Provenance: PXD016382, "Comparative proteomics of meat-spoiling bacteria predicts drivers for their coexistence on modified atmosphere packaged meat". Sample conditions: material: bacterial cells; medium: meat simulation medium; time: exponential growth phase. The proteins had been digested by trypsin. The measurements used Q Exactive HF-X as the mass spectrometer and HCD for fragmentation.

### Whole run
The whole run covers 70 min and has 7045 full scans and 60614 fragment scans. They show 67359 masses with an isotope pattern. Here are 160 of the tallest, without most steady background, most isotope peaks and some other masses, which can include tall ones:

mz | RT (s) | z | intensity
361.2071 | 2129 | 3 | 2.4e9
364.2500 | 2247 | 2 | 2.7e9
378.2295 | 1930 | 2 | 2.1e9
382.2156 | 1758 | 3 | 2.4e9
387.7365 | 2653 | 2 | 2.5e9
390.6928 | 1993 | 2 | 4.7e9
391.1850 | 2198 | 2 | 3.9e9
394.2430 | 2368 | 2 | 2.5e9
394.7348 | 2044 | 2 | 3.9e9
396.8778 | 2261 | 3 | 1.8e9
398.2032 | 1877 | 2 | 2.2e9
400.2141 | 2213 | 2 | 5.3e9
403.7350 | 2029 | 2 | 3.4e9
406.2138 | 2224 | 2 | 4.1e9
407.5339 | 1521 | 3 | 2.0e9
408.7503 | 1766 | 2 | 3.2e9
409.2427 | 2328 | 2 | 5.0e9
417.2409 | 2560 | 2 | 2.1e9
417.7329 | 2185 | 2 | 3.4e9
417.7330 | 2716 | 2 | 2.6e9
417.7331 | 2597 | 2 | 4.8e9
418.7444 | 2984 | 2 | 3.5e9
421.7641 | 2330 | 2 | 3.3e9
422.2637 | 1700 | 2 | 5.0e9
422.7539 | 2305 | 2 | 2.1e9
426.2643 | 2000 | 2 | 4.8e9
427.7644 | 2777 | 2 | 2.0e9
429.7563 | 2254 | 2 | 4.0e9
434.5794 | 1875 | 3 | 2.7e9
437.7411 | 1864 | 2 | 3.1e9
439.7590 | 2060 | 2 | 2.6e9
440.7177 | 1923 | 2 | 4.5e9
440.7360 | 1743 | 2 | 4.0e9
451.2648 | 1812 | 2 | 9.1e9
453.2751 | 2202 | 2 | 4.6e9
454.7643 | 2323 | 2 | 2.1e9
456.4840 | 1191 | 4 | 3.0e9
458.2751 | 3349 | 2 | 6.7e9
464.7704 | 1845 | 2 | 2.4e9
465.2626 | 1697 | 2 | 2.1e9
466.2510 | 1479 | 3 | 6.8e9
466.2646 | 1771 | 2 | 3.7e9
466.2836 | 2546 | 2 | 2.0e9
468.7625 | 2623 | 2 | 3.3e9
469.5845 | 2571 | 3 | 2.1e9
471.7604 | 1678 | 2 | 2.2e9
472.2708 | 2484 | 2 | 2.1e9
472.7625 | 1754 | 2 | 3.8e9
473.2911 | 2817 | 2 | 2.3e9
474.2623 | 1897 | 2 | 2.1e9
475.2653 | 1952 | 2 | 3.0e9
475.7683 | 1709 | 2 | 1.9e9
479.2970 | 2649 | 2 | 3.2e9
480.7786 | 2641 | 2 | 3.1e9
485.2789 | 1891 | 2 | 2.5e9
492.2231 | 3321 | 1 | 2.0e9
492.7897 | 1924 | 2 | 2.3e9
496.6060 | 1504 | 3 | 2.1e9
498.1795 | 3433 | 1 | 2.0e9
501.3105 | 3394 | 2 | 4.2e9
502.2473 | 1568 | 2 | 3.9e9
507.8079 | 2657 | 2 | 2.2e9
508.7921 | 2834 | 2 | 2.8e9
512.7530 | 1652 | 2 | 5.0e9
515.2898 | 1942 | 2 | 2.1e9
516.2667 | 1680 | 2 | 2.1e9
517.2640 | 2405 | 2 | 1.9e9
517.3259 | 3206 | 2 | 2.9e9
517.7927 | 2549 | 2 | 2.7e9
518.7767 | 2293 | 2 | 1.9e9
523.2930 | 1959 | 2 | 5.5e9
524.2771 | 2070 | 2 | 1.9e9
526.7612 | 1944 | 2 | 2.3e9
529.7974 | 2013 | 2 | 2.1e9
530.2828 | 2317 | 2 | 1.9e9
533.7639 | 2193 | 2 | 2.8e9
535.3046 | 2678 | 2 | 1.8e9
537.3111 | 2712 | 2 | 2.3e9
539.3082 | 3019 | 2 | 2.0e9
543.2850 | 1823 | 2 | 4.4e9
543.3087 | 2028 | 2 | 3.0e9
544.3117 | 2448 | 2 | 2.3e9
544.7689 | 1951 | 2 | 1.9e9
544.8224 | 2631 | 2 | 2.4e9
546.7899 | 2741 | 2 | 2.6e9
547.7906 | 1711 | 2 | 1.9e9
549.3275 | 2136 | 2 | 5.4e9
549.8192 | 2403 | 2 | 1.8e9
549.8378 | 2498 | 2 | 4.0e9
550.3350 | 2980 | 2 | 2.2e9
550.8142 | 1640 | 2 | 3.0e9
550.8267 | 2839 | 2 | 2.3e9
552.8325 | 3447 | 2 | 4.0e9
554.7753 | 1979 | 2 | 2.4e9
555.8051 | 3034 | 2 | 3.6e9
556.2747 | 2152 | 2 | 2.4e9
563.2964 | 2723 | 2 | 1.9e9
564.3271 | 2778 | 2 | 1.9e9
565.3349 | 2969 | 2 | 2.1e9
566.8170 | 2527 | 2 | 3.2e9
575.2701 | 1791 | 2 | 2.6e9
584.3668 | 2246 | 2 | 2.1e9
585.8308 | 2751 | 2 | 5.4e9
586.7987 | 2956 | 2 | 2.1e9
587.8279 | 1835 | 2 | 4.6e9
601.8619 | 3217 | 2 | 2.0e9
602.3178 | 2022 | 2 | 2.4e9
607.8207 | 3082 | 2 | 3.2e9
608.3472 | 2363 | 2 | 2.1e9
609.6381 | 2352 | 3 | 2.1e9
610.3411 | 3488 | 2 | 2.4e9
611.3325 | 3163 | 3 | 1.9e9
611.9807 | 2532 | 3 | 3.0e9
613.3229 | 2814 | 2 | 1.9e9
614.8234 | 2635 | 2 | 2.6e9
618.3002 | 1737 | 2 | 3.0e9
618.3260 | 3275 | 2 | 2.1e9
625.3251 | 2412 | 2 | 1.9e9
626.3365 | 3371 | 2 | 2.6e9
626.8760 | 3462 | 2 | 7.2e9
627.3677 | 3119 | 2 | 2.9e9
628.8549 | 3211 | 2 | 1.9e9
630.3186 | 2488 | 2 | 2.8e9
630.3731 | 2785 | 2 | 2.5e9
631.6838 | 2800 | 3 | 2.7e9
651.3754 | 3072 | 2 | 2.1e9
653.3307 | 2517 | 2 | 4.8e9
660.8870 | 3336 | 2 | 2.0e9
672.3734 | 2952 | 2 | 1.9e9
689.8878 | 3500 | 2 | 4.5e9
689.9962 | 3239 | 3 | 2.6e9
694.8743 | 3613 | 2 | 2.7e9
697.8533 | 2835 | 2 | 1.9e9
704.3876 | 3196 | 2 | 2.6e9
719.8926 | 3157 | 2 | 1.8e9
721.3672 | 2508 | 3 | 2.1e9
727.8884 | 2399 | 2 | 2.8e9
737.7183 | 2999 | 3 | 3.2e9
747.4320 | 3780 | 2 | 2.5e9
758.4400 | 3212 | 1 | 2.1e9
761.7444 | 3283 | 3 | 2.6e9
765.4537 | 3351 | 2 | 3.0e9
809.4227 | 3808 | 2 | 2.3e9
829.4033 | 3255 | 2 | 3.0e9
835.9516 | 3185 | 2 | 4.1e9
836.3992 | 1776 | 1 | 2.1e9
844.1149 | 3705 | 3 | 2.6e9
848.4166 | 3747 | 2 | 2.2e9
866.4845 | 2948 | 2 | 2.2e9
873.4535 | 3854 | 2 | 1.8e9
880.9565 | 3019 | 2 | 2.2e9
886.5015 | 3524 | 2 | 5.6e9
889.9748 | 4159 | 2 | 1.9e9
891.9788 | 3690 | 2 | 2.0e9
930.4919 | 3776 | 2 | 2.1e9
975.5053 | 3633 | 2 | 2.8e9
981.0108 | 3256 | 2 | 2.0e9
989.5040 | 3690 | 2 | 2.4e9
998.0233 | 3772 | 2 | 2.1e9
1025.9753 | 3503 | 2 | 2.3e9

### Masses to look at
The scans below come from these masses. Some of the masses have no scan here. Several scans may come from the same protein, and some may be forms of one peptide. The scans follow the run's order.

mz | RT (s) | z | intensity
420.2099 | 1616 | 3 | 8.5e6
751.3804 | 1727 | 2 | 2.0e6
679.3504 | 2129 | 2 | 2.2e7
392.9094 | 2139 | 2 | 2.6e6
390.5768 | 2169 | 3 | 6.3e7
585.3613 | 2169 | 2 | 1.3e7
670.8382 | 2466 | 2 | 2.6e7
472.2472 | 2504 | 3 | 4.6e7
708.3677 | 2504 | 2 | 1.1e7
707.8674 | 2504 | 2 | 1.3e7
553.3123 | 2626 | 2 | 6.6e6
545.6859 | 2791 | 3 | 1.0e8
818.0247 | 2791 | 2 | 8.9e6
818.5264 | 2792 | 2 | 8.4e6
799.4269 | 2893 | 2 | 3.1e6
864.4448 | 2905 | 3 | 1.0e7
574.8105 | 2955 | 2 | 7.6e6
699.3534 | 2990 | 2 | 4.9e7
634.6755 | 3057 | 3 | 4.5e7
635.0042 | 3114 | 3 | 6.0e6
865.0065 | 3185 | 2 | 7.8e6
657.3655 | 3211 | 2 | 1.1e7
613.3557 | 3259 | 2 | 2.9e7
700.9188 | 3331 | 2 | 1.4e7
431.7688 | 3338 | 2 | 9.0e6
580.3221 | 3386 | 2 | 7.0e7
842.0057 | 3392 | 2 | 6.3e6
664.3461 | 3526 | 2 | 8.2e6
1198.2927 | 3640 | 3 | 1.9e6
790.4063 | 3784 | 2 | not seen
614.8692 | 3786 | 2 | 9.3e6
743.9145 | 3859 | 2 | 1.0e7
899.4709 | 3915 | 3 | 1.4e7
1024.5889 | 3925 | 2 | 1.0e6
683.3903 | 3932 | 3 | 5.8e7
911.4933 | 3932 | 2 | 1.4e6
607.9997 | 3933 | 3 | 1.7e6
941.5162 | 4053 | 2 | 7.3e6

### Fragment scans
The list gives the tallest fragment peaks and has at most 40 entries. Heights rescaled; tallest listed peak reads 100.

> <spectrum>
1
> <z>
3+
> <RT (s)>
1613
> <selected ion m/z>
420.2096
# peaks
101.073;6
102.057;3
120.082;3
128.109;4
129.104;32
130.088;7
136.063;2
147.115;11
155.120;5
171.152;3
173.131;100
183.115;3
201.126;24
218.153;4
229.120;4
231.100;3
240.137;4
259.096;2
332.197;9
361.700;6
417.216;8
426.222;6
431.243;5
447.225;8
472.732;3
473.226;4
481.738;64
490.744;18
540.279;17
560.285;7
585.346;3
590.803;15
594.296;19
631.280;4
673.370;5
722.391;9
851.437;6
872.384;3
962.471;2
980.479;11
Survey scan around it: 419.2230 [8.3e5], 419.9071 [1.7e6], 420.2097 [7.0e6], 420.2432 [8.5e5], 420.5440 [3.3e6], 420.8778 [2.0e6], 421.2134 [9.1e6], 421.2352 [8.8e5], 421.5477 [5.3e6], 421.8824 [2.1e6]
Best hit: no reliable match

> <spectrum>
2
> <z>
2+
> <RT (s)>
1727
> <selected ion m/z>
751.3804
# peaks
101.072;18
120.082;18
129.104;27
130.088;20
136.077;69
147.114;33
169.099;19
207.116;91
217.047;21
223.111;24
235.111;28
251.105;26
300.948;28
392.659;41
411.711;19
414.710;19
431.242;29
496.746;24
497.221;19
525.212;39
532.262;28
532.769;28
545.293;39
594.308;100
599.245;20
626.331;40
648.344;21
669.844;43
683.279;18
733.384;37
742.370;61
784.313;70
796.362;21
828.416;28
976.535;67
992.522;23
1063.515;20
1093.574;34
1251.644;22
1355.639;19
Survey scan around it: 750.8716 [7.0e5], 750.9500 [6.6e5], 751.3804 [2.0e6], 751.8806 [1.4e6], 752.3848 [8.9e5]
Best hit: YSGTTTSRPQFEK, very high, 99%
From: Site-specific recombinase, DNA invertase Pin related protein (C122C_0742, A0ABM9V8D5)
Labelled peaks: 147.114 -> y1, 648.344 -> y5, 992.522 -> y8, 1093.574 -> y9, 1251.644 -> y11, 626.331 -> y11(2+), 669.844 -> y12(2+), 251.105 -> b2, 1355.639 -> b12, 129.104 -> y1-H2O, 130.088 -> y1-NH3, 223.111 -> a2, 742.370 -> prec-H2O(2+), 101.072 -> immonium Q, 120.082 -> immonium F, 136.077 -> immonium Y

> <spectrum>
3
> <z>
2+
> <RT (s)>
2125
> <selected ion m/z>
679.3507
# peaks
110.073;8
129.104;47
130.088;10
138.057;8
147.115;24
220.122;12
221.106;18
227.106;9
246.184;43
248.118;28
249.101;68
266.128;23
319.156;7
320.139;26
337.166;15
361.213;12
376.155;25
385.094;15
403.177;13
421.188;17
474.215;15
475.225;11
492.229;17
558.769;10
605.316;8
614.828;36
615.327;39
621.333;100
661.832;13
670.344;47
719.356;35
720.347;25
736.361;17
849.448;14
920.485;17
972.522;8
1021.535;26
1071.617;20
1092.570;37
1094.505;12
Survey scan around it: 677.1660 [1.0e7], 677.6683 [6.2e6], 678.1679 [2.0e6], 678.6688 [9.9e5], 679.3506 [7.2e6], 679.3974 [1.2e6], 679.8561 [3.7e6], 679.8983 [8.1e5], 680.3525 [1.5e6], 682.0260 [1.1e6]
Best hit: QHATAIDPYDVK, very high, 99%
From: Quinone oxidoreductase (C122C_1594, A0ABP2B8H6)
Labelled peaks: 147.115 -> y1, 246.184 -> y2, 361.213 -> y3, 621.333 -> y5, 736.361 -> y6, 849.448 -> y7, 920.485 -> y8, 1021.535 -> y9, 1092.570 -> y10, 266.128 -> b2, 337.166 -> b3, 129.104 -> y1-H2O, 130.088 -> y1-NH3, 248.118 -> b2-H2O, 249.101 -> b2-NH3, 319.156 -> b3-H2O, 320.139 -> b3-NH3, 421.188 -> b4-NH3, 492.229 -> b5-NH3, 605.316 -> b6-NH3, 719.356 -> b7-H2O, 720.347 -> b7-NH3, 1094.505 -> b10-H2O, 670.344 -> prec-H2O(2+), 376.155 -> int DPY, 475.225 -> int PYDV, 110.073 -> immonium H

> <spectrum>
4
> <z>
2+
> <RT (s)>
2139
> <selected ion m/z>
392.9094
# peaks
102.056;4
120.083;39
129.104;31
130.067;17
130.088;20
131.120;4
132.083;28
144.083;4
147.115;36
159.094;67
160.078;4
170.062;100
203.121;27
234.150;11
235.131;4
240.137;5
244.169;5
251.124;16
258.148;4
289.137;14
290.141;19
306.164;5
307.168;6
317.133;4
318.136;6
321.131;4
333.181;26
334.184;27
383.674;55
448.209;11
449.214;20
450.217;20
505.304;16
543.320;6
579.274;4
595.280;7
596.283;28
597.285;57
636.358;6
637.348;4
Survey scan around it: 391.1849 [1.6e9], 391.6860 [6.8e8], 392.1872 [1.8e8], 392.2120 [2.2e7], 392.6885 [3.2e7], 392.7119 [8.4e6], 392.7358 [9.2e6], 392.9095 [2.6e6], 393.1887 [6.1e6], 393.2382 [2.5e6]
Best hit: none found

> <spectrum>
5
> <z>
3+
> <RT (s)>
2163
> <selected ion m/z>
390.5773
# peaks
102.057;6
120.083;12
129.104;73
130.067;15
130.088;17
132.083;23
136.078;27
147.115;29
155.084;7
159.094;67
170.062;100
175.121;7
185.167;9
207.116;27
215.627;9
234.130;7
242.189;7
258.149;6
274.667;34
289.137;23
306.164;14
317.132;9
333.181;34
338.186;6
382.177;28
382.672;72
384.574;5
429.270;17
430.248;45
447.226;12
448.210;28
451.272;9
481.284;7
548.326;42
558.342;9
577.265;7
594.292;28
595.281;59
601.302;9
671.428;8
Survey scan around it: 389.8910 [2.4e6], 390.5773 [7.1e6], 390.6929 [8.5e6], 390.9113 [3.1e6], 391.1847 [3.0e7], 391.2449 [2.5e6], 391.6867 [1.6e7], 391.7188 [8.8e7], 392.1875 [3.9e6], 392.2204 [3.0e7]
Best hit: QALSVLKPTGR, high, 90%
From: Quinone oxidoreductase (C122C_1594, A0ABP2B8H6)
Labelled peaks: 175.121 -> y1, 430.248 -> y4, 215.627 -> y4(2+), 558.342 -> y5, 671.428 -> y6, 429.270 -> y8(2+), 207.116 -> y4-NH3(2+), 481.284 -> b5-H2O, 384.574 -> prec-H2O(3+)

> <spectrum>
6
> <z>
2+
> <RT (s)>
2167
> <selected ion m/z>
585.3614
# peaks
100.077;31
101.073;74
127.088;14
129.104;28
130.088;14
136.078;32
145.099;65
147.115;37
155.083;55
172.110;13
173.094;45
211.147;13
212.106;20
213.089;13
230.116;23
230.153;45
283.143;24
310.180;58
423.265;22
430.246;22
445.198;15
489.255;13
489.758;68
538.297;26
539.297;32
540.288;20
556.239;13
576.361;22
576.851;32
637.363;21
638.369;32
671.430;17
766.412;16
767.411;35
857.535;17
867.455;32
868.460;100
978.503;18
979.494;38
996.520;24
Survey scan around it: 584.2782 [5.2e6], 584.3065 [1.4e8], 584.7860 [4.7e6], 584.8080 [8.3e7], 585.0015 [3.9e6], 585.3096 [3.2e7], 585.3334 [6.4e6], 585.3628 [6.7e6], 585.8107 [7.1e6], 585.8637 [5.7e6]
Best hit: QALSVLKPTGR, high, 90%
From: Quinone oxidoreductase (C122C_1594, A0ABP2B8H6)
Labelled peaks: 430.246 -> y4, 671.430 -> y6, 857.535 -> y8, 101.073 -> a1, 172.110 -> a2, 576.851 -> prec-NH3(2+)

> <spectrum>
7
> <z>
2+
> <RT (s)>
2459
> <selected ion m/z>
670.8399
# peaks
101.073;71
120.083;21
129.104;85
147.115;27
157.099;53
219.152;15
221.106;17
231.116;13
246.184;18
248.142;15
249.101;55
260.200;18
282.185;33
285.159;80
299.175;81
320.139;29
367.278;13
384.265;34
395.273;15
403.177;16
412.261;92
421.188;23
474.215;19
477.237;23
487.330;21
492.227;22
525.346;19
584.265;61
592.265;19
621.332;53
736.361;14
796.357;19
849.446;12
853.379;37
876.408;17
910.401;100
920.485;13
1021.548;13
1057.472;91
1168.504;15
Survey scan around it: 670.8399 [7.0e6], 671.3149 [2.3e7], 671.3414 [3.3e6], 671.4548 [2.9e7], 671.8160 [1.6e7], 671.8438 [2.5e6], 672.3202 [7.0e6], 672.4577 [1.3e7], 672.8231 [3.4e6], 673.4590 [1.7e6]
Relative to scan 3, this peptide measures about 17.02 Da lighter. The peaks in common include scan 3's y1, y2, y5, y6, y7 and y8. Shifted by that mass: scan 3's b2 to 249.101, b3 to 320.139.
Best hit: [-17.0265]-QHATAIDPYDVK, very high, 99%
From: Quinone oxidoreductase (C122C_1594, A0ABP2B8H6)
Labelled peaks: 147.115 -> y1, 246.184 -> y2, 621.332 -> y5, 736.361 -> y6, 849.446 -> y7, 920.485 -> y8, 249.101 -> b2, 320.139 -> b3, 421.188 -> b4, 492.227 -> b5, 129.104 -> y1-H2O, 403.177 -> b4-H2O, 474.215 -> b5-H2O, 221.106 -> a2, 101.073 -> immonium Q
Another precursor seems to contribute: GVQFGGGFDNSEK (2+), giving 157.099 -> b2, 285.159 -> b3, 477.237 -> y4, 592.265 -> y5, 796.357 -> y7, 853.379 -> y8, 910.401 -> y9, 1057.472 -> y10

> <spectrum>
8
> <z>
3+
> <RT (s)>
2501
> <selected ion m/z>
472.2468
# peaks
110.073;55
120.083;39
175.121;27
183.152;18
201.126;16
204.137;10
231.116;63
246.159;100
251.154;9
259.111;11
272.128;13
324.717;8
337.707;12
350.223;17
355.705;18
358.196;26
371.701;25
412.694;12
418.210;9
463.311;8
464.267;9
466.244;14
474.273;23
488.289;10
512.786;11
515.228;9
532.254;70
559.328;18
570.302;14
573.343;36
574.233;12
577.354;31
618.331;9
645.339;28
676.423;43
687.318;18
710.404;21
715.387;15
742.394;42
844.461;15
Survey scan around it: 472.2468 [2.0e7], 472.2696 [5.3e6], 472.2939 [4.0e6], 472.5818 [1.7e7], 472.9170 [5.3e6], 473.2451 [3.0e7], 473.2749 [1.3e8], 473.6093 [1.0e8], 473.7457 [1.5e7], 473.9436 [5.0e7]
Best hit: QFDSNLHVIDAR, very high, 99%
From: Quinone oxidoreductase (C122C_1594, A0ABP2B8H6)
Labelled peaks: 175.121 -> y1, 246.159 -> y2, 474.273 -> y4, 573.343 -> y5, 710.404 -> y6, 355.705 -> y6(2+), 512.786 -> y9(2+), 570.302 -> y10(2+), 259.111 -> b2-NH3, 574.233 -> b5-H2O, 687.318 -> b6-H2O, 412.694 -> b7-H2O(2+), 466.244 -> prec-H2O(3+), 251.154 -> int LH, 350.223 -> int LHV, 463.311 -> int LHVI, 464.267 -> int NLHV, 110.073 -> immonium H, 120.083 -> immonium F
Another precursor seems to contribute: VGDLAAEIR (2+), giving 272.128 -> b3, 488.289 -> y4, 559.328 -> y5, 844.461 -> y8

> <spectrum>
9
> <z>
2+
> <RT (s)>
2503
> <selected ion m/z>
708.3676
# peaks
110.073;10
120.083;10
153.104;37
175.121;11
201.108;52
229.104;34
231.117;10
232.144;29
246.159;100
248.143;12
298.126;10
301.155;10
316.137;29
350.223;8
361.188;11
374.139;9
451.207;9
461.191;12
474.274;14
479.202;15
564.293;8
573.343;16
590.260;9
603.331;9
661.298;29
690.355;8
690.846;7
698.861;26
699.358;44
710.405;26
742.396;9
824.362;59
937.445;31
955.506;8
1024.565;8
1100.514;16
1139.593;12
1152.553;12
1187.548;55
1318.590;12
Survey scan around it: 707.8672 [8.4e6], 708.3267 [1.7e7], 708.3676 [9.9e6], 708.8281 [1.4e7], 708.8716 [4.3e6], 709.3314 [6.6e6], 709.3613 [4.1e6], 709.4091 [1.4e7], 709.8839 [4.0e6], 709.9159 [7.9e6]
Best hit: QFDSNLHVIDAR picked at isotope +1, very high, 99%
From: Quinone oxidoreductase (C122C_1594, A0ABP2B8H6)
Labelled peaks: 175.121 -> y1, 246.159 -> y2, 361.188 -> y3, 474.274 -> y4, 573.343 -> y5, 710.405 -> y6, 1024.565 -> y9, 1139.593 -> y10, 374.139 -> b3-NH3, 1152.553 -> b10-NH3, 248.143 -> a2, 698.861 -> prec-H2O(2+), 699.358 -> prec-NH3(2+), 350.223 -> int LHV, 110.073 -> immonium H, 120.083 -> immonium F

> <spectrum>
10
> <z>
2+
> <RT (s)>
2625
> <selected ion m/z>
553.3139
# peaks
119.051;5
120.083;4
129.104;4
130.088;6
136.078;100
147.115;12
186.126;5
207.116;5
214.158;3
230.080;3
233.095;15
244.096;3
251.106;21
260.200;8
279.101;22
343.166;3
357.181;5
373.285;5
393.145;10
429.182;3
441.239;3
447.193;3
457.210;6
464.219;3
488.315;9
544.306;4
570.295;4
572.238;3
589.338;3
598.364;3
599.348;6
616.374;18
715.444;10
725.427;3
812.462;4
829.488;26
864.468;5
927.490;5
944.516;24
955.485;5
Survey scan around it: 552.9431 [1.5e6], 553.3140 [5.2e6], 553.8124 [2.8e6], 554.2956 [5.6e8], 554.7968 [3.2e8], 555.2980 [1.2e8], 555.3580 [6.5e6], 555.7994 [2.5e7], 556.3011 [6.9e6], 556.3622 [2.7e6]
Best hit: QIFQTIAER, very low, 35%; alternatively something else, moderate, 65%
From: Shikimate kinase (aroK, A0A9Q3SZQ5), if the peptide is right
Labelled peaks: 589.338 -> y5, 864.468 -> y7, 357.181 -> y3-H2O, 214.158 -> a2, 544.306 -> prec-H2O(2+), 120.083 -> immonium F

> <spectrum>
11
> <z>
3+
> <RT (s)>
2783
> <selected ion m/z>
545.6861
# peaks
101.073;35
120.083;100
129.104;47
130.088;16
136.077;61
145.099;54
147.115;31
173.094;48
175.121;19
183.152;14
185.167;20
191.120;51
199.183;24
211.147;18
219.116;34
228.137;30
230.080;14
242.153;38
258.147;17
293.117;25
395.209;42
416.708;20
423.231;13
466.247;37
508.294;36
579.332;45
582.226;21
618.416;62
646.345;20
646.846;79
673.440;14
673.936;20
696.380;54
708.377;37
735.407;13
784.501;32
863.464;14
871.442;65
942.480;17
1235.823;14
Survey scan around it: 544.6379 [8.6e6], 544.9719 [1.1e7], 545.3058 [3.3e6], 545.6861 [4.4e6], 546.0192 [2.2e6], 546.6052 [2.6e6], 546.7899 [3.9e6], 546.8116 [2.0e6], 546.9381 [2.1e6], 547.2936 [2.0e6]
Best hit: TAVQPIIKPTQVLVK, high, 90%
From: Quinone oxidoreductase (C122C_1594, A0ABP2B8H6)
Labelled peaks: 147.115 -> y1, 784.501 -> y7, 1235.823 -> y11, 618.416 -> y11(2+), 173.094 -> b2, 129.104 -> y1-H2O, 130.088 -> y1-NH3, 673.440 -> y12-H2O(2+), 673.936 -> y12-NH3(2+), 145.099 -> a2, 101.073 -> immonium Q
Another precursor seems to contribute: FAYEIAGYR (2+), giving 175.121 -> y1, 219.116 -> b2, 395.209 -> y3, 466.247 -> y4, 579.332 -> y5, 708.377 -> y6, 871.442 -> y7, 942.480 -> y8

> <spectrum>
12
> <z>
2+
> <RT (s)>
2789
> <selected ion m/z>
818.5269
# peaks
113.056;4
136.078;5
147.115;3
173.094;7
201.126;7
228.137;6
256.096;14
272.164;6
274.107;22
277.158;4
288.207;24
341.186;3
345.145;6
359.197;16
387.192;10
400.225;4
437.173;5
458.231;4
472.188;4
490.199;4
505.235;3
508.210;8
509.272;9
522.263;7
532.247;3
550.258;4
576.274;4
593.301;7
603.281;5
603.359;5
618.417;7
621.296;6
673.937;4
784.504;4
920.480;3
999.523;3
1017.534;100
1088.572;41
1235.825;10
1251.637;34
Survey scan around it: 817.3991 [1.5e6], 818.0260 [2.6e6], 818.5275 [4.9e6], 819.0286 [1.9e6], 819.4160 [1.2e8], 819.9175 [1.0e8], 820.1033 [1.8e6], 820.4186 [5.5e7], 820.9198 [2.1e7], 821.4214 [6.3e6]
Best hit: TAVQPIIKPTQVLVK picked at isotope +1, low, 55%; alternatively something else, low, 45%
From: Quinone oxidoreductase (C122C_1594, A0ABP2B8H6), if the peptide is right
Labelled peaks: 147.115 -> y1, 784.504 -> y7, 1235.825 -> y11, 618.417 -> y11(2+), 173.094 -> b2, 272.164 -> b3, 400.225 -> b4, 673.937 -> y12-NH3(2+)

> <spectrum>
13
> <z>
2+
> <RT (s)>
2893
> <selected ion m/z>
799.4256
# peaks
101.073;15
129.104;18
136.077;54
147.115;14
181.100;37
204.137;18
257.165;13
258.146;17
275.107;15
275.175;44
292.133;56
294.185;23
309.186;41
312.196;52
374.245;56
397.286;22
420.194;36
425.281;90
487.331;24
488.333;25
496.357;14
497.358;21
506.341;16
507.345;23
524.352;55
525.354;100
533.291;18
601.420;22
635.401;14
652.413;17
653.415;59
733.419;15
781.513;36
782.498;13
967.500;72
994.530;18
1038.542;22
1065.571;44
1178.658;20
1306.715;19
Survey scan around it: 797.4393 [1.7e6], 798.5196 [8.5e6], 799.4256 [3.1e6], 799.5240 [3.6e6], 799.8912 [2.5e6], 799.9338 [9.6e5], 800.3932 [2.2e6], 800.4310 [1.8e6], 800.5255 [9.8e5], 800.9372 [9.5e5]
Best hit: YQQIANFTVETVGK, very high, 99%
From: Shikimate kinase (aroK, A0A9Q3SZQ5)
Labelled peaks: 147.115 -> y1, 204.137 -> y2, 733.419 -> y7, 994.530 -> y9, 1065.571 -> y10, 1178.658 -> y11, 1306.715 -> y12, 292.133 -> b2, 420.194 -> b3, 129.104 -> y1-H2O, 275.107 -> b2-NH3, 258.146 -> int TVG, 101.073 -> immonium Q, 136.077 -> immonium Y

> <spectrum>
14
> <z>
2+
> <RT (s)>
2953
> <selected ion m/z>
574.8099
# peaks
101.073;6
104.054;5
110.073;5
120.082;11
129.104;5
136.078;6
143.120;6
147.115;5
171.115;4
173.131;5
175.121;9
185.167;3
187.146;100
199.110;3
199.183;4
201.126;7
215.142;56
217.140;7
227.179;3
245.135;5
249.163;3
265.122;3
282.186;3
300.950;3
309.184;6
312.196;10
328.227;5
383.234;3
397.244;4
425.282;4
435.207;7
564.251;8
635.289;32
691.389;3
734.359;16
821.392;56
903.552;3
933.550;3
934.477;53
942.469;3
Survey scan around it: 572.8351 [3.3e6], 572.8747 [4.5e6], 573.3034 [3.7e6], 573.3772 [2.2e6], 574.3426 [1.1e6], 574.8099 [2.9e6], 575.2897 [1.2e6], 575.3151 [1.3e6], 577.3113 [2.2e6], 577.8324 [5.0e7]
Best hit: TLLSVAEMER, very high, 99%
From: Site-specific recombinase, DNA invertase Pin related protein (C122C_0742, A0ABM9V8D5)
Labelled peaks: 175.121 -> y1, 435.207 -> y3, 564.251 -> y4, 635.289 -> y5, 734.359 -> y6, 821.392 -> y7, 934.477 -> y8, 215.142 -> b2, 328.227 -> b3, 187.146 -> a2, 143.120 -> int VA-CO, 171.115 -> int VA, 173.131 -> int LS-CO, 199.183 -> int LL-CO, 201.126 -> int LS, 227.179 -> int LL, 104.054 -> immonium M

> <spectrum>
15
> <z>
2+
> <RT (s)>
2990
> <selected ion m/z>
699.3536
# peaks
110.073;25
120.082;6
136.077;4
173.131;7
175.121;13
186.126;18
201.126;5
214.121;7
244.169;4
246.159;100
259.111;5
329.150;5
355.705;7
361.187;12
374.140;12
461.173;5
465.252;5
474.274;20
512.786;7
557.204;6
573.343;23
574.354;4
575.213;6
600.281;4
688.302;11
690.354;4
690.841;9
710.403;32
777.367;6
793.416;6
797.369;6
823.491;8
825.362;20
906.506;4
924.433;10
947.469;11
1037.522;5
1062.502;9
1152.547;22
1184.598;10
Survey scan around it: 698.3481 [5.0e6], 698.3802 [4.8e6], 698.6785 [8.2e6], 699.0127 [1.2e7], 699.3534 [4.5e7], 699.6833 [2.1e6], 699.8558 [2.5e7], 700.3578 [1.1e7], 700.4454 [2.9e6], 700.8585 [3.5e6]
Relative to scan 8, the neutral mass is about 17.03 Da lighter. The peaks in common include that scan's y1, y2, y4, y5, y6, y6(2+) and y9(2+).
Best hit: [-17.0265]-QFDSNLHVIDAR, very high, 99%
From: Quinone oxidoreductase (C122C_1594, A0ABP2B8H6)
Labelled peaks: 175.121 -> y1, 246.159 -> y2, 361.187 -> y3, 474.274 -> y4, 573.343 -> y5, 710.403 -> y6, 355.705 -> y6(2+), 823.491 -> y7, 512.786 -> y9(2+), 259.111 -> b2, 374.140 -> b3, 461.173 -> b4, 575.213 -> b5, 688.302 -> b6, 825.362 -> b7, 924.433 -> b8, 1037.522 -> b9, 1152.547 -> b10, 557.204 -> b5-H2O, 797.369 -> a7, 690.354 -> prec-H2O(2+), 690.841 -> prec-NH3(2+), 465.252 -> int HVID, 110.073 -> immonium H, 120.082 -> immonium F
Another precursor seems to contribute: NVDYLIEYGSPK (2+), giving 214.121 -> b2, 244.169 -> y2, 329.150 -> b3, 793.416 -> y7, 906.506 -> y8, 1184.598 -> y10

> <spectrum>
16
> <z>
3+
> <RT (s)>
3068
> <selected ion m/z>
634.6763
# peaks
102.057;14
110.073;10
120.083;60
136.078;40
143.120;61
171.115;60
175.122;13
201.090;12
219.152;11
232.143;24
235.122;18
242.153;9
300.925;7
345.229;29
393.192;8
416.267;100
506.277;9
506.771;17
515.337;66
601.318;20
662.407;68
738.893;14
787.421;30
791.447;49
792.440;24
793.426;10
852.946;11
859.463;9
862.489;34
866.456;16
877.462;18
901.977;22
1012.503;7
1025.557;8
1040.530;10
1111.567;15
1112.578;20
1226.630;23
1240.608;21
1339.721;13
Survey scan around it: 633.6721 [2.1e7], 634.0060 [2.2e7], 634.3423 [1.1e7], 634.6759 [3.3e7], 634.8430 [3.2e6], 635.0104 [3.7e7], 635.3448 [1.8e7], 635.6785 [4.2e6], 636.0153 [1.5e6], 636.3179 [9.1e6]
Best hit: VAASPHLNSYAEFVALGR, very high, 99%
From: Quinone oxidoreductase (C122C_1594, A0ABP2B8H6)
Labelled peaks: 175.122 -> y1, 232.143 -> y2, 345.229 -> y3, 416.267 -> y4, 515.337 -> y5, 662.407 -> y6, 791.447 -> y7, 862.489 -> y8, 1025.557 -> y9, 1226.630 -> y11, 1339.721 -> y12, 738.893 -> y13(2+), 787.421 -> y14(2+), 866.456 -> y16(2+), 901.977 -> y17(2+), 171.115 -> b2, 242.153 -> b3, 877.462 -> b9, 1040.530 -> b10, 1111.567 -> b11, 1240.608 -> b12, 143.120 -> a2, 201.090 -> int AE, 235.122 -> int PH, 393.192 -> int ASPH, 102.057 -> immonium E, 110.073 -> immonium H, 120.083 -> immonium F, 136.078 -> immonium Y, 1112.578 -> b11 13C

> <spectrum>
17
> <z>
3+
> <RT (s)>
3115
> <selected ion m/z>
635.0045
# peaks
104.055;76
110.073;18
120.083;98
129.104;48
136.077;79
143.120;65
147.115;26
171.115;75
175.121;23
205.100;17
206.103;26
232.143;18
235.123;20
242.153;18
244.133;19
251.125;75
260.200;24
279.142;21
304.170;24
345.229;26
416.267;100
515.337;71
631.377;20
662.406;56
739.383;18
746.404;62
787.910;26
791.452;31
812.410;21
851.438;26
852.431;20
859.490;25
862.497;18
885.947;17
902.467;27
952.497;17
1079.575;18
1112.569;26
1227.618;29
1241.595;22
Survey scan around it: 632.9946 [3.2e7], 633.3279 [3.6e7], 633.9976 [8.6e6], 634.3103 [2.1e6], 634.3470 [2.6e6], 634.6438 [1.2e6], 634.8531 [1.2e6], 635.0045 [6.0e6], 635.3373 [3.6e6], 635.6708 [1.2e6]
Relative to scan 16, the neutral mass is about 0.98 Da heavier. Shared peaks include scan 16's y1, y2, y3, y4, y5, y6, y7 and y8. Moved by the same mass, divided by the ion's charge: scan 16's b12 to 1241.595, y11 to 1227.618, y13(2+) to 739.383, y14(2+) to 787.910, y17(2+) to 902.467.
Best hit: VAASPHLN[+0.9840]SYAEFVALGR, very high, 98%
From: Quinone oxidoreductase (C122C_1594, A0ABP2B8H6)
Labelled peaks: 175.121 -> y1, 232.143 -> y2, 345.229 -> y3, 416.267 -> y4, 515.337 -> y5, 662.406 -> y6, 791.452 -> y7, 862.497 -> y8, 1227.618 -> y11, 739.383 -> y13(2+), 787.910 -> y14(2+), 902.467 -> y17(2+), 171.115 -> b2, 242.153 -> b3, 1241.595 -> b12, 143.120 -> a2, 235.123 -> int PH, 110.073 -> immonium H, 120.083 -> immonium F, 136.077 -> immonium Y

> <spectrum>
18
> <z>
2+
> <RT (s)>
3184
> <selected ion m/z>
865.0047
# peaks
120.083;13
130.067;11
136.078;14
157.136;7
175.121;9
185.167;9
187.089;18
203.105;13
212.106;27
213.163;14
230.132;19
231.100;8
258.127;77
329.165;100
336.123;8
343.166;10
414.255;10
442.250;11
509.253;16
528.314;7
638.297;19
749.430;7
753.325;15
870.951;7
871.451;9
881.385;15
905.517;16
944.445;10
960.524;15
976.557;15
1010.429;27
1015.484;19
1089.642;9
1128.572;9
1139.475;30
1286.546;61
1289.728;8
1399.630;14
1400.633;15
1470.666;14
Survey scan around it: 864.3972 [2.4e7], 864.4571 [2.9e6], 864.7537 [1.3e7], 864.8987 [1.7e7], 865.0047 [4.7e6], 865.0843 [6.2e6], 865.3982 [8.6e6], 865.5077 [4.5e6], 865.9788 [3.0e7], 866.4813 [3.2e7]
Best hit: VIISDIKPFNVENLK, low, 60%; alternatively something else, low, 40%
From: Quinone oxidoreductase (C122C_1594, A0ABP2B8H6), if the peptide is right
Labelled peaks: 960.524 -> y8, 213.163 -> b2, 185.167 -> a2, 120.083 -> immonium F

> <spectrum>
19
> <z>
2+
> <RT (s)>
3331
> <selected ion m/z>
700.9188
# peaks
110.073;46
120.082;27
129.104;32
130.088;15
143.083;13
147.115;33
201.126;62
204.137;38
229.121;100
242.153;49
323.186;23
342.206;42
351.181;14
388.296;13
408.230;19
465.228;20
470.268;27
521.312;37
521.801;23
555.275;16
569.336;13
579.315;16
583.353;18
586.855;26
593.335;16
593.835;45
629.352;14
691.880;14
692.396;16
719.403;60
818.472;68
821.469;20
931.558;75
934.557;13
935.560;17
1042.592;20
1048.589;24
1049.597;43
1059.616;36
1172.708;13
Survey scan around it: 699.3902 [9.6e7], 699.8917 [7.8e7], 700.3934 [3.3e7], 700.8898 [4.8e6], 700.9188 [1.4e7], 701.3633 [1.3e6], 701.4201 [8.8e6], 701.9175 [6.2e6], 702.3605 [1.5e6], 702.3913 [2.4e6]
Best hit: DLLQLVSEDKIK, low, 55%; alternatively DLIQLVSEDKIK, very low, 35%
From: Quinone oxidoreductase (C122C_1594, A0ABP2B8H6)
Labelled peaks for the leading candidate: 147.115 -> y1, 388.296 -> y3, 719.403 -> y6, 818.472 -> y7, 931.558 -> y8, 1059.616 -> y9, 1172.708 -> y10, 586.855 -> y10(2+), 229.121 -> b2, 342.206 -> b3, 470.268 -> b4, 583.353 -> b5, 129.104 -> y1-H2O, 130.088 -> y1-NH3, 1042.592 -> y9-NH3, 521.312 -> y9-H2O(2+), 521.801 -> y9-NH3(2+), 201.126 -> a2, 692.396 -> prec-NH3(2+), 242.153 -> int LQ

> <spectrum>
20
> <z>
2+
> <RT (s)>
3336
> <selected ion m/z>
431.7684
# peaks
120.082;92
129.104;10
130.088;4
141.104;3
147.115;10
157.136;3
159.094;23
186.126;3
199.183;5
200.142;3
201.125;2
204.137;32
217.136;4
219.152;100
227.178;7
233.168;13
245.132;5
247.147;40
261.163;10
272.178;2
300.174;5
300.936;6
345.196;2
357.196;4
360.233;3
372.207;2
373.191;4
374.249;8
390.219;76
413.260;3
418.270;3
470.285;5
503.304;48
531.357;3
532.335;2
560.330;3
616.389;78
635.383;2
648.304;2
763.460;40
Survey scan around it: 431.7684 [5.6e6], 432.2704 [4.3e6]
Best hit: VFILWGK, very high, 99%
From: Uracil-DNA glycosylase (ung, A0ABP2AZ73)
Labelled peaks: 147.115 -> y1, 204.137 -> y2, 390.219 -> y3, 503.304 -> y4, 616.389 -> y5, 763.460 -> y6, 247.147 -> b2, 360.233 -> b3, 129.104 -> y1-H2O, 130.088 -> y1-NH3, 186.126 -> y2-H2O, 372.207 -> y3-H2O, 373.191 -> y3-NH3, 219.152 -> a2, 199.183 -> int IL-CO, 227.178 -> int IL, 233.168 -> int FI-CO, 261.163 -> int FI, 272.178 -> int LW-CO, 300.174 -> int LW, 357.196 -> int LWG, 374.249 -> int FIL, 413.260 -> int ILW, 470.285 -> int ILWG, 560.330 -> int FILW, 120.082 -> immonium F, 159.094 -> immonium W

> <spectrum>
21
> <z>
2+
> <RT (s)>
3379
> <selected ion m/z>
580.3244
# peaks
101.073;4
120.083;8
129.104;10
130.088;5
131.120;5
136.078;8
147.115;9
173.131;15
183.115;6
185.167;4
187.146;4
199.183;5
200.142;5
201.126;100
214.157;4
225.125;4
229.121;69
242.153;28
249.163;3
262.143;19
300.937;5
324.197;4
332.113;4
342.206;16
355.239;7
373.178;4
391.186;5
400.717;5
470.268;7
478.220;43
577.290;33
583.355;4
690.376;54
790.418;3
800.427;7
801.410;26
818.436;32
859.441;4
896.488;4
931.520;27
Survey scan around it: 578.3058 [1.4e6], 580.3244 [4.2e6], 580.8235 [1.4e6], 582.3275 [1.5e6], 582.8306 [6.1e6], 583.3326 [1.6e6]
Best hit: DLLQLVSEDK, low, 60%; alternatively DLIQLVSEDK, very low, 35%
From: Quinone oxidoreductase (C122C_1594, A0ABP2B8H6)
Labelled peaks for the leading candidate: 147.115 -> y1, 262.143 -> y2, 391.186 -> y3, 478.220 -> y4, 577.290 -> y5, 690.376 -> y6, 818.436 -> y7, 931.520 -> y8, 229.121 -> b2, 342.206 -> b3, 470.268 -> b4, 583.355 -> b5, 129.104 -> y1-H2O, 130.088 -> y1-NH3, 373.178 -> y3-H2O, 800.427 -> y7-H2O, 801.410 -> y7-NH3, 400.717 -> y7-H2O(2+), 324.197 -> b3-H2O, 201.126 -> a2, 214.157 -> int LQ-CO, 242.153 -> int LQ, 332.113 -> int SED, 355.239 -> int LLQ, 101.073 -> immonium Q

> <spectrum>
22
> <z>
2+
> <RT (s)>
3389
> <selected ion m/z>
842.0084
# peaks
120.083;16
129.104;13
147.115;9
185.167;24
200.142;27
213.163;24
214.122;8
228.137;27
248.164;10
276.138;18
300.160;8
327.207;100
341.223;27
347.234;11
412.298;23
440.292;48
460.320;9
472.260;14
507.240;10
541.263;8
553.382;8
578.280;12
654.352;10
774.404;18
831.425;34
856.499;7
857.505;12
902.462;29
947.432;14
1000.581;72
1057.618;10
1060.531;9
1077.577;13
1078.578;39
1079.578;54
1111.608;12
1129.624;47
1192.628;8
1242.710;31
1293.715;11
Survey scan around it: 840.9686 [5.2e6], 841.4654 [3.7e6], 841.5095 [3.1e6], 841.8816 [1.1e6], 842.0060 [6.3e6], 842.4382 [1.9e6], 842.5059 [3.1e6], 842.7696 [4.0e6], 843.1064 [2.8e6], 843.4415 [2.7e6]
Best hit: LVNLIEPNDTLIVTK picked at isotope +1, very high, 99%
From: Site-specific recombinase, DNA invertase Pin related protein (C122C_0742, A0ABM9V8D5)
Labelled peaks: 147.115 -> y1, 248.164 -> y2, 347.234 -> y3, 460.320 -> y4, 1000.581 -> y9, 1129.624 -> y10, 1242.710 -> y11, 213.163 -> b2, 327.207 -> b3, 440.292 -> b4, 553.382 -> b5, 129.104 -> y1-H2O, 1111.608 -> y10-H2O, 185.167 -> a2, 412.298 -> a4, 200.142 -> int NL-CO, 214.122 -> int VN, 228.137 -> int NL, 341.223 -> int NLI, 654.352 -> int PNDTLI

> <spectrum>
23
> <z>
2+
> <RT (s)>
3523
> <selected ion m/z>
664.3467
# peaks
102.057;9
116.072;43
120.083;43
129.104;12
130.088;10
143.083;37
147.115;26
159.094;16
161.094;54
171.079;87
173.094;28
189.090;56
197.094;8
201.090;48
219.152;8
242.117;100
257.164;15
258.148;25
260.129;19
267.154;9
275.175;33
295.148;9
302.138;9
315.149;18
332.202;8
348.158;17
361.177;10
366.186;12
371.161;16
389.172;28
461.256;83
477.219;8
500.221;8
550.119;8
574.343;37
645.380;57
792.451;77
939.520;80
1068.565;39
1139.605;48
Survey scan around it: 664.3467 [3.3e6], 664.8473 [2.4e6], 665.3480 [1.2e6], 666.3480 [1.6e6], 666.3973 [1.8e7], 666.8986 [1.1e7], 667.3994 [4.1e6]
Best hit: STAEFFALWQK, very high, 99%
From: Shikimate kinase (aroK, A0A9Q3SZQ5)
Labelled peaks: 147.115 -> y1, 275.175 -> y2, 461.256 -> y3, 574.343 -> y4, 645.380 -> y5, 792.451 -> y6, 939.520 -> y7, 1068.565 -> y8, 1139.605 -> y9, 189.090 -> b2, 260.129 -> b3, 389.172 -> b4, 129.104 -> y1-H2O, 130.088 -> y1-NH3, 257.164 -> y2-H2O, 258.148 -> y2-NH3, 171.079 -> b2-H2O, 242.117 -> b3-H2O, 371.161 -> b4-H2O, 161.094 -> a2, 361.177 -> a4, 173.094 -> int TA, 201.090 -> int AE, 267.154 -> int FF-CO, 295.148 -> int FF, 302.138 -> int TAE, 315.149 -> int WQ, 332.202 -> int FAL, 348.158 -> int AEF, 366.186 -> int FFA, 102.057 -> immonium E, 120.083 -> immonium F, 159.094 -> immonium W

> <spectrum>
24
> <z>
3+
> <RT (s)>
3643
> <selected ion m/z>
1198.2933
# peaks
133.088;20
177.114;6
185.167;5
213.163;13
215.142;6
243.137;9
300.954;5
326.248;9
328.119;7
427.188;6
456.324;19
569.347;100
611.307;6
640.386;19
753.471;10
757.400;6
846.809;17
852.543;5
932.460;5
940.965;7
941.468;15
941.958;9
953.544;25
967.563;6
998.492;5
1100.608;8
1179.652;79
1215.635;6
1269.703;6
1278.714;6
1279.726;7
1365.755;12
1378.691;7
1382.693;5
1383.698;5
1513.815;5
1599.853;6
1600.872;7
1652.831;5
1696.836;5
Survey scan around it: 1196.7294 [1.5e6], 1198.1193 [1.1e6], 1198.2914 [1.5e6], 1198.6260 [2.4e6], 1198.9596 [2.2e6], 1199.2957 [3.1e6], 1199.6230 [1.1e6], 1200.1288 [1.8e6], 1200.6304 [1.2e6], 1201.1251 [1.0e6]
Best hit: VIIMGQDPYHEVNQAQGLSFSVPDDVLAPPSLR, high, 90%
From: Uracil-DNA glycosylase (ung, A0ABP2AZ73)
Labelled peaks: 569.347 -> y5, 640.386 -> y6, 753.471 -> y7, 852.543 -> y8, 967.563 -> y9, 1179.652 -> y11, 1278.714 -> y12, 1365.755 -> y13, 1599.853 -> y15, 213.163 -> b2, 326.248 -> b3, 757.400 -> b7, 1382.693 -> b12, 940.965 -> b17(2+), 185.167 -> a2, 328.119 -> int PDD, 427.188 -> int VPDD, 611.307 -> int PDDVLA, 941.468 -> b17(2+) 13C, 1279.726 -> y12 13C, 1383.698 -> b12 13C

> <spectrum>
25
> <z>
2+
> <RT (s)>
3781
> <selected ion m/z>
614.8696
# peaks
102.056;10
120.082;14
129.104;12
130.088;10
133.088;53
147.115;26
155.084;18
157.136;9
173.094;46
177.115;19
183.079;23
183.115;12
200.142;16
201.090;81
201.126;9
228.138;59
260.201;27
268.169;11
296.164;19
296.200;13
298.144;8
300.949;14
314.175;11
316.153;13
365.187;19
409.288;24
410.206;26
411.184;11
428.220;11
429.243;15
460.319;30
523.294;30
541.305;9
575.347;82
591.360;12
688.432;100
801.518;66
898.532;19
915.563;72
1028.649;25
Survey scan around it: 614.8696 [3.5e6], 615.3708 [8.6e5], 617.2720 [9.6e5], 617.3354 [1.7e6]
Best hit: EALNLIDSLLK, very high, 99%
From: a variant or close relative of Site-specific recombinase, DNA invertase Pin related protein (C122C_0742, A0ABM9V8D5)
Labelled peaks: 147.115 -> y1, 260.201 -> y2, 460.319 -> y4, 575.347 -> y5, 688.432 -> y6, 801.518 -> y7, 915.563 -> y8, 1028.649 -> y9, 201.090 -> b2, 314.175 -> b3, 428.220 -> b4, 541.305 -> b5, 129.104 -> y1-H2O, 130.088 -> y1-NH3, 898.532 -> y8-NH3, 183.079 -> b2-H2O, 296.164 -> b3-H2O, 410.206 -> b4-H2O, 523.294 -> b5-H2O, 102.056 -> a1, 173.094 -> a2, 183.115 -> int SL-H2O, 200.142 -> int LN-CO, 201.126 -> int SL, 228.138 -> int LN, 298.144 -> int IDS-H2O, 316.153 -> int IDS, 429.243 -> int LIDS

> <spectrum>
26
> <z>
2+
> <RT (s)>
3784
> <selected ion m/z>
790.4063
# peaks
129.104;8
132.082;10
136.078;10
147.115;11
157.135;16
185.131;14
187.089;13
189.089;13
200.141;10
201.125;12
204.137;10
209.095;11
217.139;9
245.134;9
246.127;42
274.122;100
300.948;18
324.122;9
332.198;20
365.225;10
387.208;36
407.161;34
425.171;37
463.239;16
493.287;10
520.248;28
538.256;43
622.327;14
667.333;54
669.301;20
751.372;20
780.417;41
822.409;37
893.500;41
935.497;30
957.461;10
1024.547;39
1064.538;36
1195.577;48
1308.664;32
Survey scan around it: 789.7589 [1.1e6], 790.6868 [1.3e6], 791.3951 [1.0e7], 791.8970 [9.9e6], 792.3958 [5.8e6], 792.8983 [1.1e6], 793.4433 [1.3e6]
Best hit: EPDTLMLIGFMGAGK, very high, 99%
From: Shikimate kinase (aroK, A0A9Q3SZQ5)
Labelled peaks: 147.115 -> y1, 204.137 -> y2, 332.198 -> y4, 463.239 -> y5, 667.333 -> y7, 780.417 -> y8, 893.500 -> y9, 1024.547 -> y10, 129.104 -> y1-H2O, 209.095 -> b2-H2O, 324.122 -> b3-H2O, 425.171 -> b4-H2O, 538.256 -> b5-H2O, 669.301 -> b6-H2O
Another precursor seems to contribute: SWLMELAEEQFAK (2+), giving 274.122 -> b2, 365.225 -> y3, 387.208 -> b3, 493.287 -> y4, 622.327 -> y5, 751.372 -> y6, 822.409 -> y7, 935.497 -> y8, 1064.538 -> y9, 1195.577 -> y10, 1308.664 -> y11

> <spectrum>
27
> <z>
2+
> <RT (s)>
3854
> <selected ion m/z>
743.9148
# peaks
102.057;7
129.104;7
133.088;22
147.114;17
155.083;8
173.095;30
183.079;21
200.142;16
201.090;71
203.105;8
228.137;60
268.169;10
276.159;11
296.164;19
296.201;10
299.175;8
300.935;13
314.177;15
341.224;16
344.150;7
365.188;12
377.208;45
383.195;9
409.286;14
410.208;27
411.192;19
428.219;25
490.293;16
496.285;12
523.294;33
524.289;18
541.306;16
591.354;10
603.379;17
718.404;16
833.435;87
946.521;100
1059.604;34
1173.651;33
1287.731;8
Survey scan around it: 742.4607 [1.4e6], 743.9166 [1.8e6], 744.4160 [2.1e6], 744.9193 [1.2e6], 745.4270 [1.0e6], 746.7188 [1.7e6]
Best hit: EALNLIDDLLTEK, very high, 99%
From: Site-specific recombinase, DNA invertase Pin related protein (C122C_0742, A0ABM9V8D5)
Labelled peaks: 147.114 -> y1, 276.159 -> y2, 377.208 -> y3, 490.293 -> y4, 603.379 -> y5, 718.404 -> y6, 833.435 -> y7, 946.521 -> y8, 1059.604 -> y9, 1173.651 -> y10, 201.090 -> b2, 314.177 -> b3, 428.219 -> b4, 541.306 -> b5, 129.104 -> y1-H2O, 183.079 -> b2-H2O, 296.164 -> b3-H2O, 410.208 -> b4-H2O, 411.192 -> b4-NH3, 523.294 -> b5-H2O, 102.057 -> a1, 173.095 -> a2, 200.142 -> int LN-CO, 228.137 -> int LN, 299.175 -> int ALN, 341.224 -> int LNL, 344.150 -> int IDD

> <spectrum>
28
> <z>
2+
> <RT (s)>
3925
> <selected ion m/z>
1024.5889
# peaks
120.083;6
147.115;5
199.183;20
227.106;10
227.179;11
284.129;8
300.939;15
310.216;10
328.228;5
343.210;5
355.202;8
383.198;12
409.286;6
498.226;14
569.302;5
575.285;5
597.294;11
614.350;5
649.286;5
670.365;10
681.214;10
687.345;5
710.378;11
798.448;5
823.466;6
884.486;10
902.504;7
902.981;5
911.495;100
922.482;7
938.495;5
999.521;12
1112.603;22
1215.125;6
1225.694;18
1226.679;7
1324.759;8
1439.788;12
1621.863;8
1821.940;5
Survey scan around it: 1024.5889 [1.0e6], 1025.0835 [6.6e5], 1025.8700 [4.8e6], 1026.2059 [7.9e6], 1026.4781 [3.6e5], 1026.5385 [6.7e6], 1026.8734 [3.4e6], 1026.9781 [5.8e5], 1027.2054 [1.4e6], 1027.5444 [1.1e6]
Best hit: IIPEGVDVILDTIGHDTLK, high, 90%
From: Quinone oxidoreductase (C122C_1594, A0ABP2B8H6)
Labelled peaks: 147.115 -> y1, 670.365 -> y6, 884.486 -> y8, 999.521 -> y9, 1112.603 -> y10, 1225.694 -> y11, 1324.759 -> y12, 1439.788 -> y13, 798.448 -> y15(2+), 911.495 -> y17(2+), 227.179 -> b2, 823.466 -> b8, 902.504 -> y17-H2O(2+), 902.981 -> y17-NH3(2+), 199.183 -> a2, 227.106 -> int PE, 284.129 -> int PEG, 383.198 -> int PEGV, 498.226 -> int PEGVD, 597.294 -> int PEGVDV

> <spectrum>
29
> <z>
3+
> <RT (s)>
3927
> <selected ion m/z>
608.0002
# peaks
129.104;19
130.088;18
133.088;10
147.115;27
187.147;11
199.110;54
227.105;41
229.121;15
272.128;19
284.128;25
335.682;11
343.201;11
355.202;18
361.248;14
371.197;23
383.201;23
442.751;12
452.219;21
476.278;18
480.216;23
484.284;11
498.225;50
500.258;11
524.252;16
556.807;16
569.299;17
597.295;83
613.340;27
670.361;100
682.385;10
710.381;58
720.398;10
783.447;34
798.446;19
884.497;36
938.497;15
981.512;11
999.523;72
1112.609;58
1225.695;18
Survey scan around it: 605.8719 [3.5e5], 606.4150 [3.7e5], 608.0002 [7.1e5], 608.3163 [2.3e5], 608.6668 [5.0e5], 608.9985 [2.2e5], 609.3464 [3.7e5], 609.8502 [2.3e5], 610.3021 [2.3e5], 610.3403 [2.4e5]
Compared with scan 28, this peptide measures about 226.18 Da lighter. Recurring here: that scan's y1, y6, y8, y9, y10, y11 and y15(2+). Shifted by that mass: that scan's b8 to 597.295 (b6 here).
Best hit: PEGVDVILDTIGHDTLK, very high, 99%
From: Quinone oxidoreductase (C122C_1594, A0ABP2B8H6)
Labelled peaks: 147.115 -> y1, 361.248 -> y3, 476.278 -> y4, 613.340 -> y5, 670.361 -> y6, 335.682 -> y6(2+), 783.447 -> y7, 884.497 -> y8, 442.751 -> y8(2+), 999.523 -> y9, 1112.609 -> y10, 556.807 -> y10(2+), 1225.695 -> y11, 720.398 -> y13(2+), 798.446 -> y15(2+), 227.105 -> b2, 284.128 -> b3, 383.201 -> b4, 498.225 -> b5, 597.295 -> b6, 710.381 -> b7, 938.497 -> b9, 129.104 -> y1-H2O, 130.088 -> y1-NH3, 981.512 -> y9-H2O, 480.216 -> b5-H2O, 199.110 -> a2, 355.202 -> a4, 569.299 -> a6, 682.385 -> a7, 229.121 -> int LD, 272.128 -> int GVD, 371.197 -> int GVDV

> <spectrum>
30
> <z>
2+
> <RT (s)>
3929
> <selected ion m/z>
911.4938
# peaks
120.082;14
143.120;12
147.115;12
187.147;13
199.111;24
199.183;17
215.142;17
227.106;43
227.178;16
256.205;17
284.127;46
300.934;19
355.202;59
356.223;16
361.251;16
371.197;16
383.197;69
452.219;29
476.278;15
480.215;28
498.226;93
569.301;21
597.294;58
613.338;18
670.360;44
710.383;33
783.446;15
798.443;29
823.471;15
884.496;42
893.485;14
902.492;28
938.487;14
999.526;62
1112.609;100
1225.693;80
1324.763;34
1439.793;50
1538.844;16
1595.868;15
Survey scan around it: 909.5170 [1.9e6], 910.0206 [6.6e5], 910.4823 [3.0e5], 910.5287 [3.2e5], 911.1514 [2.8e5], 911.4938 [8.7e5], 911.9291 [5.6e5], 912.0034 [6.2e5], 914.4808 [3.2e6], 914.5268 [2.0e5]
Same neutral mass as scan 29, in a different charge state and at about the same time. Shared peaks include scan 29's y5, y6, y7, y8, y9, y10, y11 and y15(2+).
Best hit: PEGVDVILDTIGHDTLK, very high, 99%
From: Quinone oxidoreductase (C122C_1594, A0ABP2B8H6)
Labelled peaks: 147.115 -> y1, 361.251 -> y3, 476.278 -> y4, 613.338 -> y5, 670.360 -> y6, 783.446 -> y7, 884.496 -> y8, 999.526 -> y9, 1112.609 -> y10, 1225.693 -> y11, 1324.763 -> y12, 1439.793 -> y13, 798.443 -> y15(2+), 227.106 -> b2, 284.127 -> b3, 383.197 -> b4, 498.226 -> b5, 597.294 -> b6, 710.383 -> b7, 823.471 -> b8, 938.487 -> b9, 480.215 -> b5-H2O, 199.111 -> a2, 355.202 -> a4, 569.301 -> a6, 902.492 -> prec-H2O(2+), 187.147 -> int TI-CO, 199.183 -> int IL-CO, 215.142 -> int TI, 227.178 -> int IL, 371.197 -> int GVDV

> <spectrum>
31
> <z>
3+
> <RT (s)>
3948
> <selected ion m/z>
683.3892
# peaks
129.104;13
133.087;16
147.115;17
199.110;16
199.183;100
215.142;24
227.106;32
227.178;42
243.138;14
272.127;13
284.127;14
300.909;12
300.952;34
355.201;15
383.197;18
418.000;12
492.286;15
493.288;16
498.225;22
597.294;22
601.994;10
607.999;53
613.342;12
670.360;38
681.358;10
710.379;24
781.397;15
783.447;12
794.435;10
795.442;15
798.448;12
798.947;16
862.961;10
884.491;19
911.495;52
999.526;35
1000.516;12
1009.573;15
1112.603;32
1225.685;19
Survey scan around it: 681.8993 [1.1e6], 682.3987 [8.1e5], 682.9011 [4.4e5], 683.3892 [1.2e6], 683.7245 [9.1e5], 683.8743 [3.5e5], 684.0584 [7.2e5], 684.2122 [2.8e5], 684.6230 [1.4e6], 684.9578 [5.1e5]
The same neutral mass as scan 28, at another charge and at about the same time. Recurring here: that scan's y1, y6, y8, y9, y10, y11, y15(2+) and y17(2+).
Best hit: IIPEGVDVILDTIGHDTLK, very high, 99%
From: Quinone oxidoreductase (C122C_1594, A0ABP2B8H6)
Labelled peaks: 147.115 -> y1, 613.342 -> y5, 670.360 -> y6, 783.447 -> y7, 884.491 -> y8, 999.526 -> y9, 1112.603 -> y10, 1225.685 -> y11, 798.448 -> y15(2+), 862.961 -> y16(2+), 911.495 -> y17(2+), 607.999 -> y17(3+), 227.178 -> b2, 129.104 -> y1-H2O, 492.286 -> b5-H2O, 199.183 -> a2, 199.110 -> int PE-CO, 215.142 -> int TI, 227.106 -> int PE, 272.127 -> int GVD, 284.127 -> int PEG, 383.197 -> int PEGV, 498.225 -> int PEGVD, 597.294 -> int PEGVDV, 798.947 -> y15(2+) 13C

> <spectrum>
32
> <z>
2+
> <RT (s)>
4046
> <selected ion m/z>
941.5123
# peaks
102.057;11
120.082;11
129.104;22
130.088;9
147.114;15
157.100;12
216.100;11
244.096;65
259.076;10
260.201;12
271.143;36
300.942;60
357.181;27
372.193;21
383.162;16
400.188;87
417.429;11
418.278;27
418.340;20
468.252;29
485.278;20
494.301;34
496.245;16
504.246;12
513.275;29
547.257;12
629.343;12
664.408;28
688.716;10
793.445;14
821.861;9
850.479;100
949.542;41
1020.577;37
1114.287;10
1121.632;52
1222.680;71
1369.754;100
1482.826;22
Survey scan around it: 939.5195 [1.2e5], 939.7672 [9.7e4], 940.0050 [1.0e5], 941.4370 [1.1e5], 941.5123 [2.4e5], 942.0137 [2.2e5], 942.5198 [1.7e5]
Best hit: GVNEIFTTAVGEGISFLK, very high, 99%
From: Quinone oxidoreductase (C122C_1594, A0ABP2B8H6)
Labelled peaks: 147.114 -> y1, 260.201 -> y2, 494.301 -> y4, 664.408 -> y6, 793.445 -> y7, 850.479 -> y8, 949.542 -> y9, 1020.577 -> y10, 1121.632 -> y11, 1222.680 -> y12, 1369.754 -> y13, 1482.826 -> y14, 157.100 -> b2, 271.143 -> b3, 400.188 -> b4, 513.275 -> b5, 130.088 -> y1-NH3, 383.162 -> b4-NH3, 496.245 -> b5-NH3, 129.104 -> a2, 372.193 -> a4, 485.278 -> a5, 216.100 -> int NE-CO, 244.096 -> int NE, 357.181 -> int NEI, 102.057 -> immonium E, 120.082 -> immonium F

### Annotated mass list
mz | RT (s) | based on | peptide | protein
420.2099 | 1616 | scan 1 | not assigned | -
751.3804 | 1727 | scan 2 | YSGTTTSRPQFEK | Site-specific recombinase, DNA invertase Pin related protein (A0ABM9V8D5)
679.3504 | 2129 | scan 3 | QHATAIDPYDVK | Quinone oxidoreductase (A0ABP2B8H6)
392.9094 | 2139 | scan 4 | not assigned | -
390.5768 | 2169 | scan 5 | QALSVLKPTGR | Quinone oxidoreductase (A0ABP2B8H6)
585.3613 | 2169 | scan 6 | QALSVLKPTGR | Quinone oxidoreductase (A0ABP2B8H6)
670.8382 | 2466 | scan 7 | [-17.0265]-QHATAIDPYDVK | Quinone oxidoreductase (A0ABP2B8H6)
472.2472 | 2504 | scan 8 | QFDSNLHVIDAR | Quinone oxidoreductase (A0ABP2B8H6)
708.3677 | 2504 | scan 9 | QFDSNLHVIDAR picked at isotope +1 | Quinone oxidoreductase (A0ABP2B8H6)
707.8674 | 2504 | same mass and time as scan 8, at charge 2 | QFDSNLHVIDAR | Quinone oxidoreductase (A0ABP2B8H6)
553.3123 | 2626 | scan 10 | QIFQTIAER (only a guess) | aroK, if the peptide is right
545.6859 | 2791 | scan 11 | TAVQPIIKPTQVLVK | Quinone oxidoreductase (A0ABP2B8H6)
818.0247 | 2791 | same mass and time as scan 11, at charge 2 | TAVQPIIKPTQVLVK | Quinone oxidoreductase (A0ABP2B8H6)
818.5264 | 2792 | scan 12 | TAVQPIIKPTQVLVK picked at isotope +1 (uncertain) | Quinone oxidoreductase (A0ABP2B8H6), if the peptide is right
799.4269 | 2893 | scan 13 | YQQIANFTVETVGK | aroK
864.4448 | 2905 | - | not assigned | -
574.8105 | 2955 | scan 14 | TLLSVAEMER | Site-specific recombinase, DNA invertase Pin related protein (A0ABM9V8D5)
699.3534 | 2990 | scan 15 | [-17.0265]-QFDSNLHVIDAR | Quinone oxidoreductase (A0ABP2B8H6)
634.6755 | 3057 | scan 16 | VAASPHLNSYAEFVALGR | Quinone oxidoreductase (A0ABP2B8H6)
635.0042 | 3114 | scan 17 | VAASPHLN[+0.9840]SYAEFVALGR | Quinone oxidoreductase (A0ABP2B8H6)
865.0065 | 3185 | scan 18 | VIISDIKPFNVENLK (uncertain) | Quinone oxidoreductase (A0ABP2B8H6), if the peptide is right
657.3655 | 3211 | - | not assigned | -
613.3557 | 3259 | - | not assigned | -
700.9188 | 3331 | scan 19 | DLLQLVSEDKIK (I or L uncertain) | Quinone oxidoreductase (A0ABP2B8H6)
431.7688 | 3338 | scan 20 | VFILWGK | ung
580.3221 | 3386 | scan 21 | DLLQLVSEDK (I or L uncertain) | Quinone oxidoreductase (A0ABP2B8H6)
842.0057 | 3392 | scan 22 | LVNLIEPNDTLIVTK picked at isotope +1 | Site-specific recombinase, DNA invertase Pin related protein (A0ABM9V8D5)
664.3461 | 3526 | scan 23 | STAEFFALWQK | aroK
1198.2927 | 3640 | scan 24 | VIIMGQDPYHEVNQAQGLSFSVPDDVLAPPSLR | ung
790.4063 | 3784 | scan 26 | EPDTLMLIGFMGAGK | aroK
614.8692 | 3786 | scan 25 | EALNLIDSLLK | a variant or close relative of Site-specific recombinase, DNA invertase Pin related protein (A0ABM9V8D5)
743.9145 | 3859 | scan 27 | EALNLIDDLLTEK | Site-specific recombinase, DNA invertase Pin related protein (A0ABM9V8D5)
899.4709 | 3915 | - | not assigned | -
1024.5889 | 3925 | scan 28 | IIPEGVDVILDTIGHDTLK | Quinone oxidoreductase (A0ABP2B8H6)
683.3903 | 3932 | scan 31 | IIPEGVDVILDTIGHDTLK | Quinone oxidoreductase (A0ABP2B8H6)
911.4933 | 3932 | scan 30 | PEGVDVILDTIGHDTLK | Quinone oxidoreductase (A0ABP2B8H6)
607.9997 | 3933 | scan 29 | PEGVDVILDTIGHDTLK | Quinone oxidoreductase (A0ABP2B8H6)
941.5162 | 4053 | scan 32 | GVNEIFTTAVGEGISFLK | Quinone oxidoreductase (A0ABP2B8H6)

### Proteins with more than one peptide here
- Scans 2, 14, 22, 25 and 27: 5 peptides of Site-specific recombinase, DNA invertase Pin related protein (C122C_0742, A0ABM9V8D5) or of its close relatives.
- Scans 3, 5, 6, 7, 8, 9, 11, 15, 16, 17, 19, 21, 28, 29, 30, 31 and 32: 10 peptides of Quinone oxidoreductase (C122C_1594, A0ABP2B8H6). These scans cover residues 20-46, 86-103, 165-194, 201-230 and 257-268 of its 300 residues. Scans 12 and 18 may belong here too.
- Scans 13, 23 and 26: 3 peptides of Shikimate kinase (aroK, A0A9Q3SZQ5). These scans cover residues 4-18, 128-138 and 143-156 of its 266 residues. Scan 10 may belong here too.
- Scans 20 and 24: 2 peptides of Uracil-DNA glycosylase (ung, A0ABP2AZ73). These scans cover residues 58-90 and 157-163 of its 219 residues.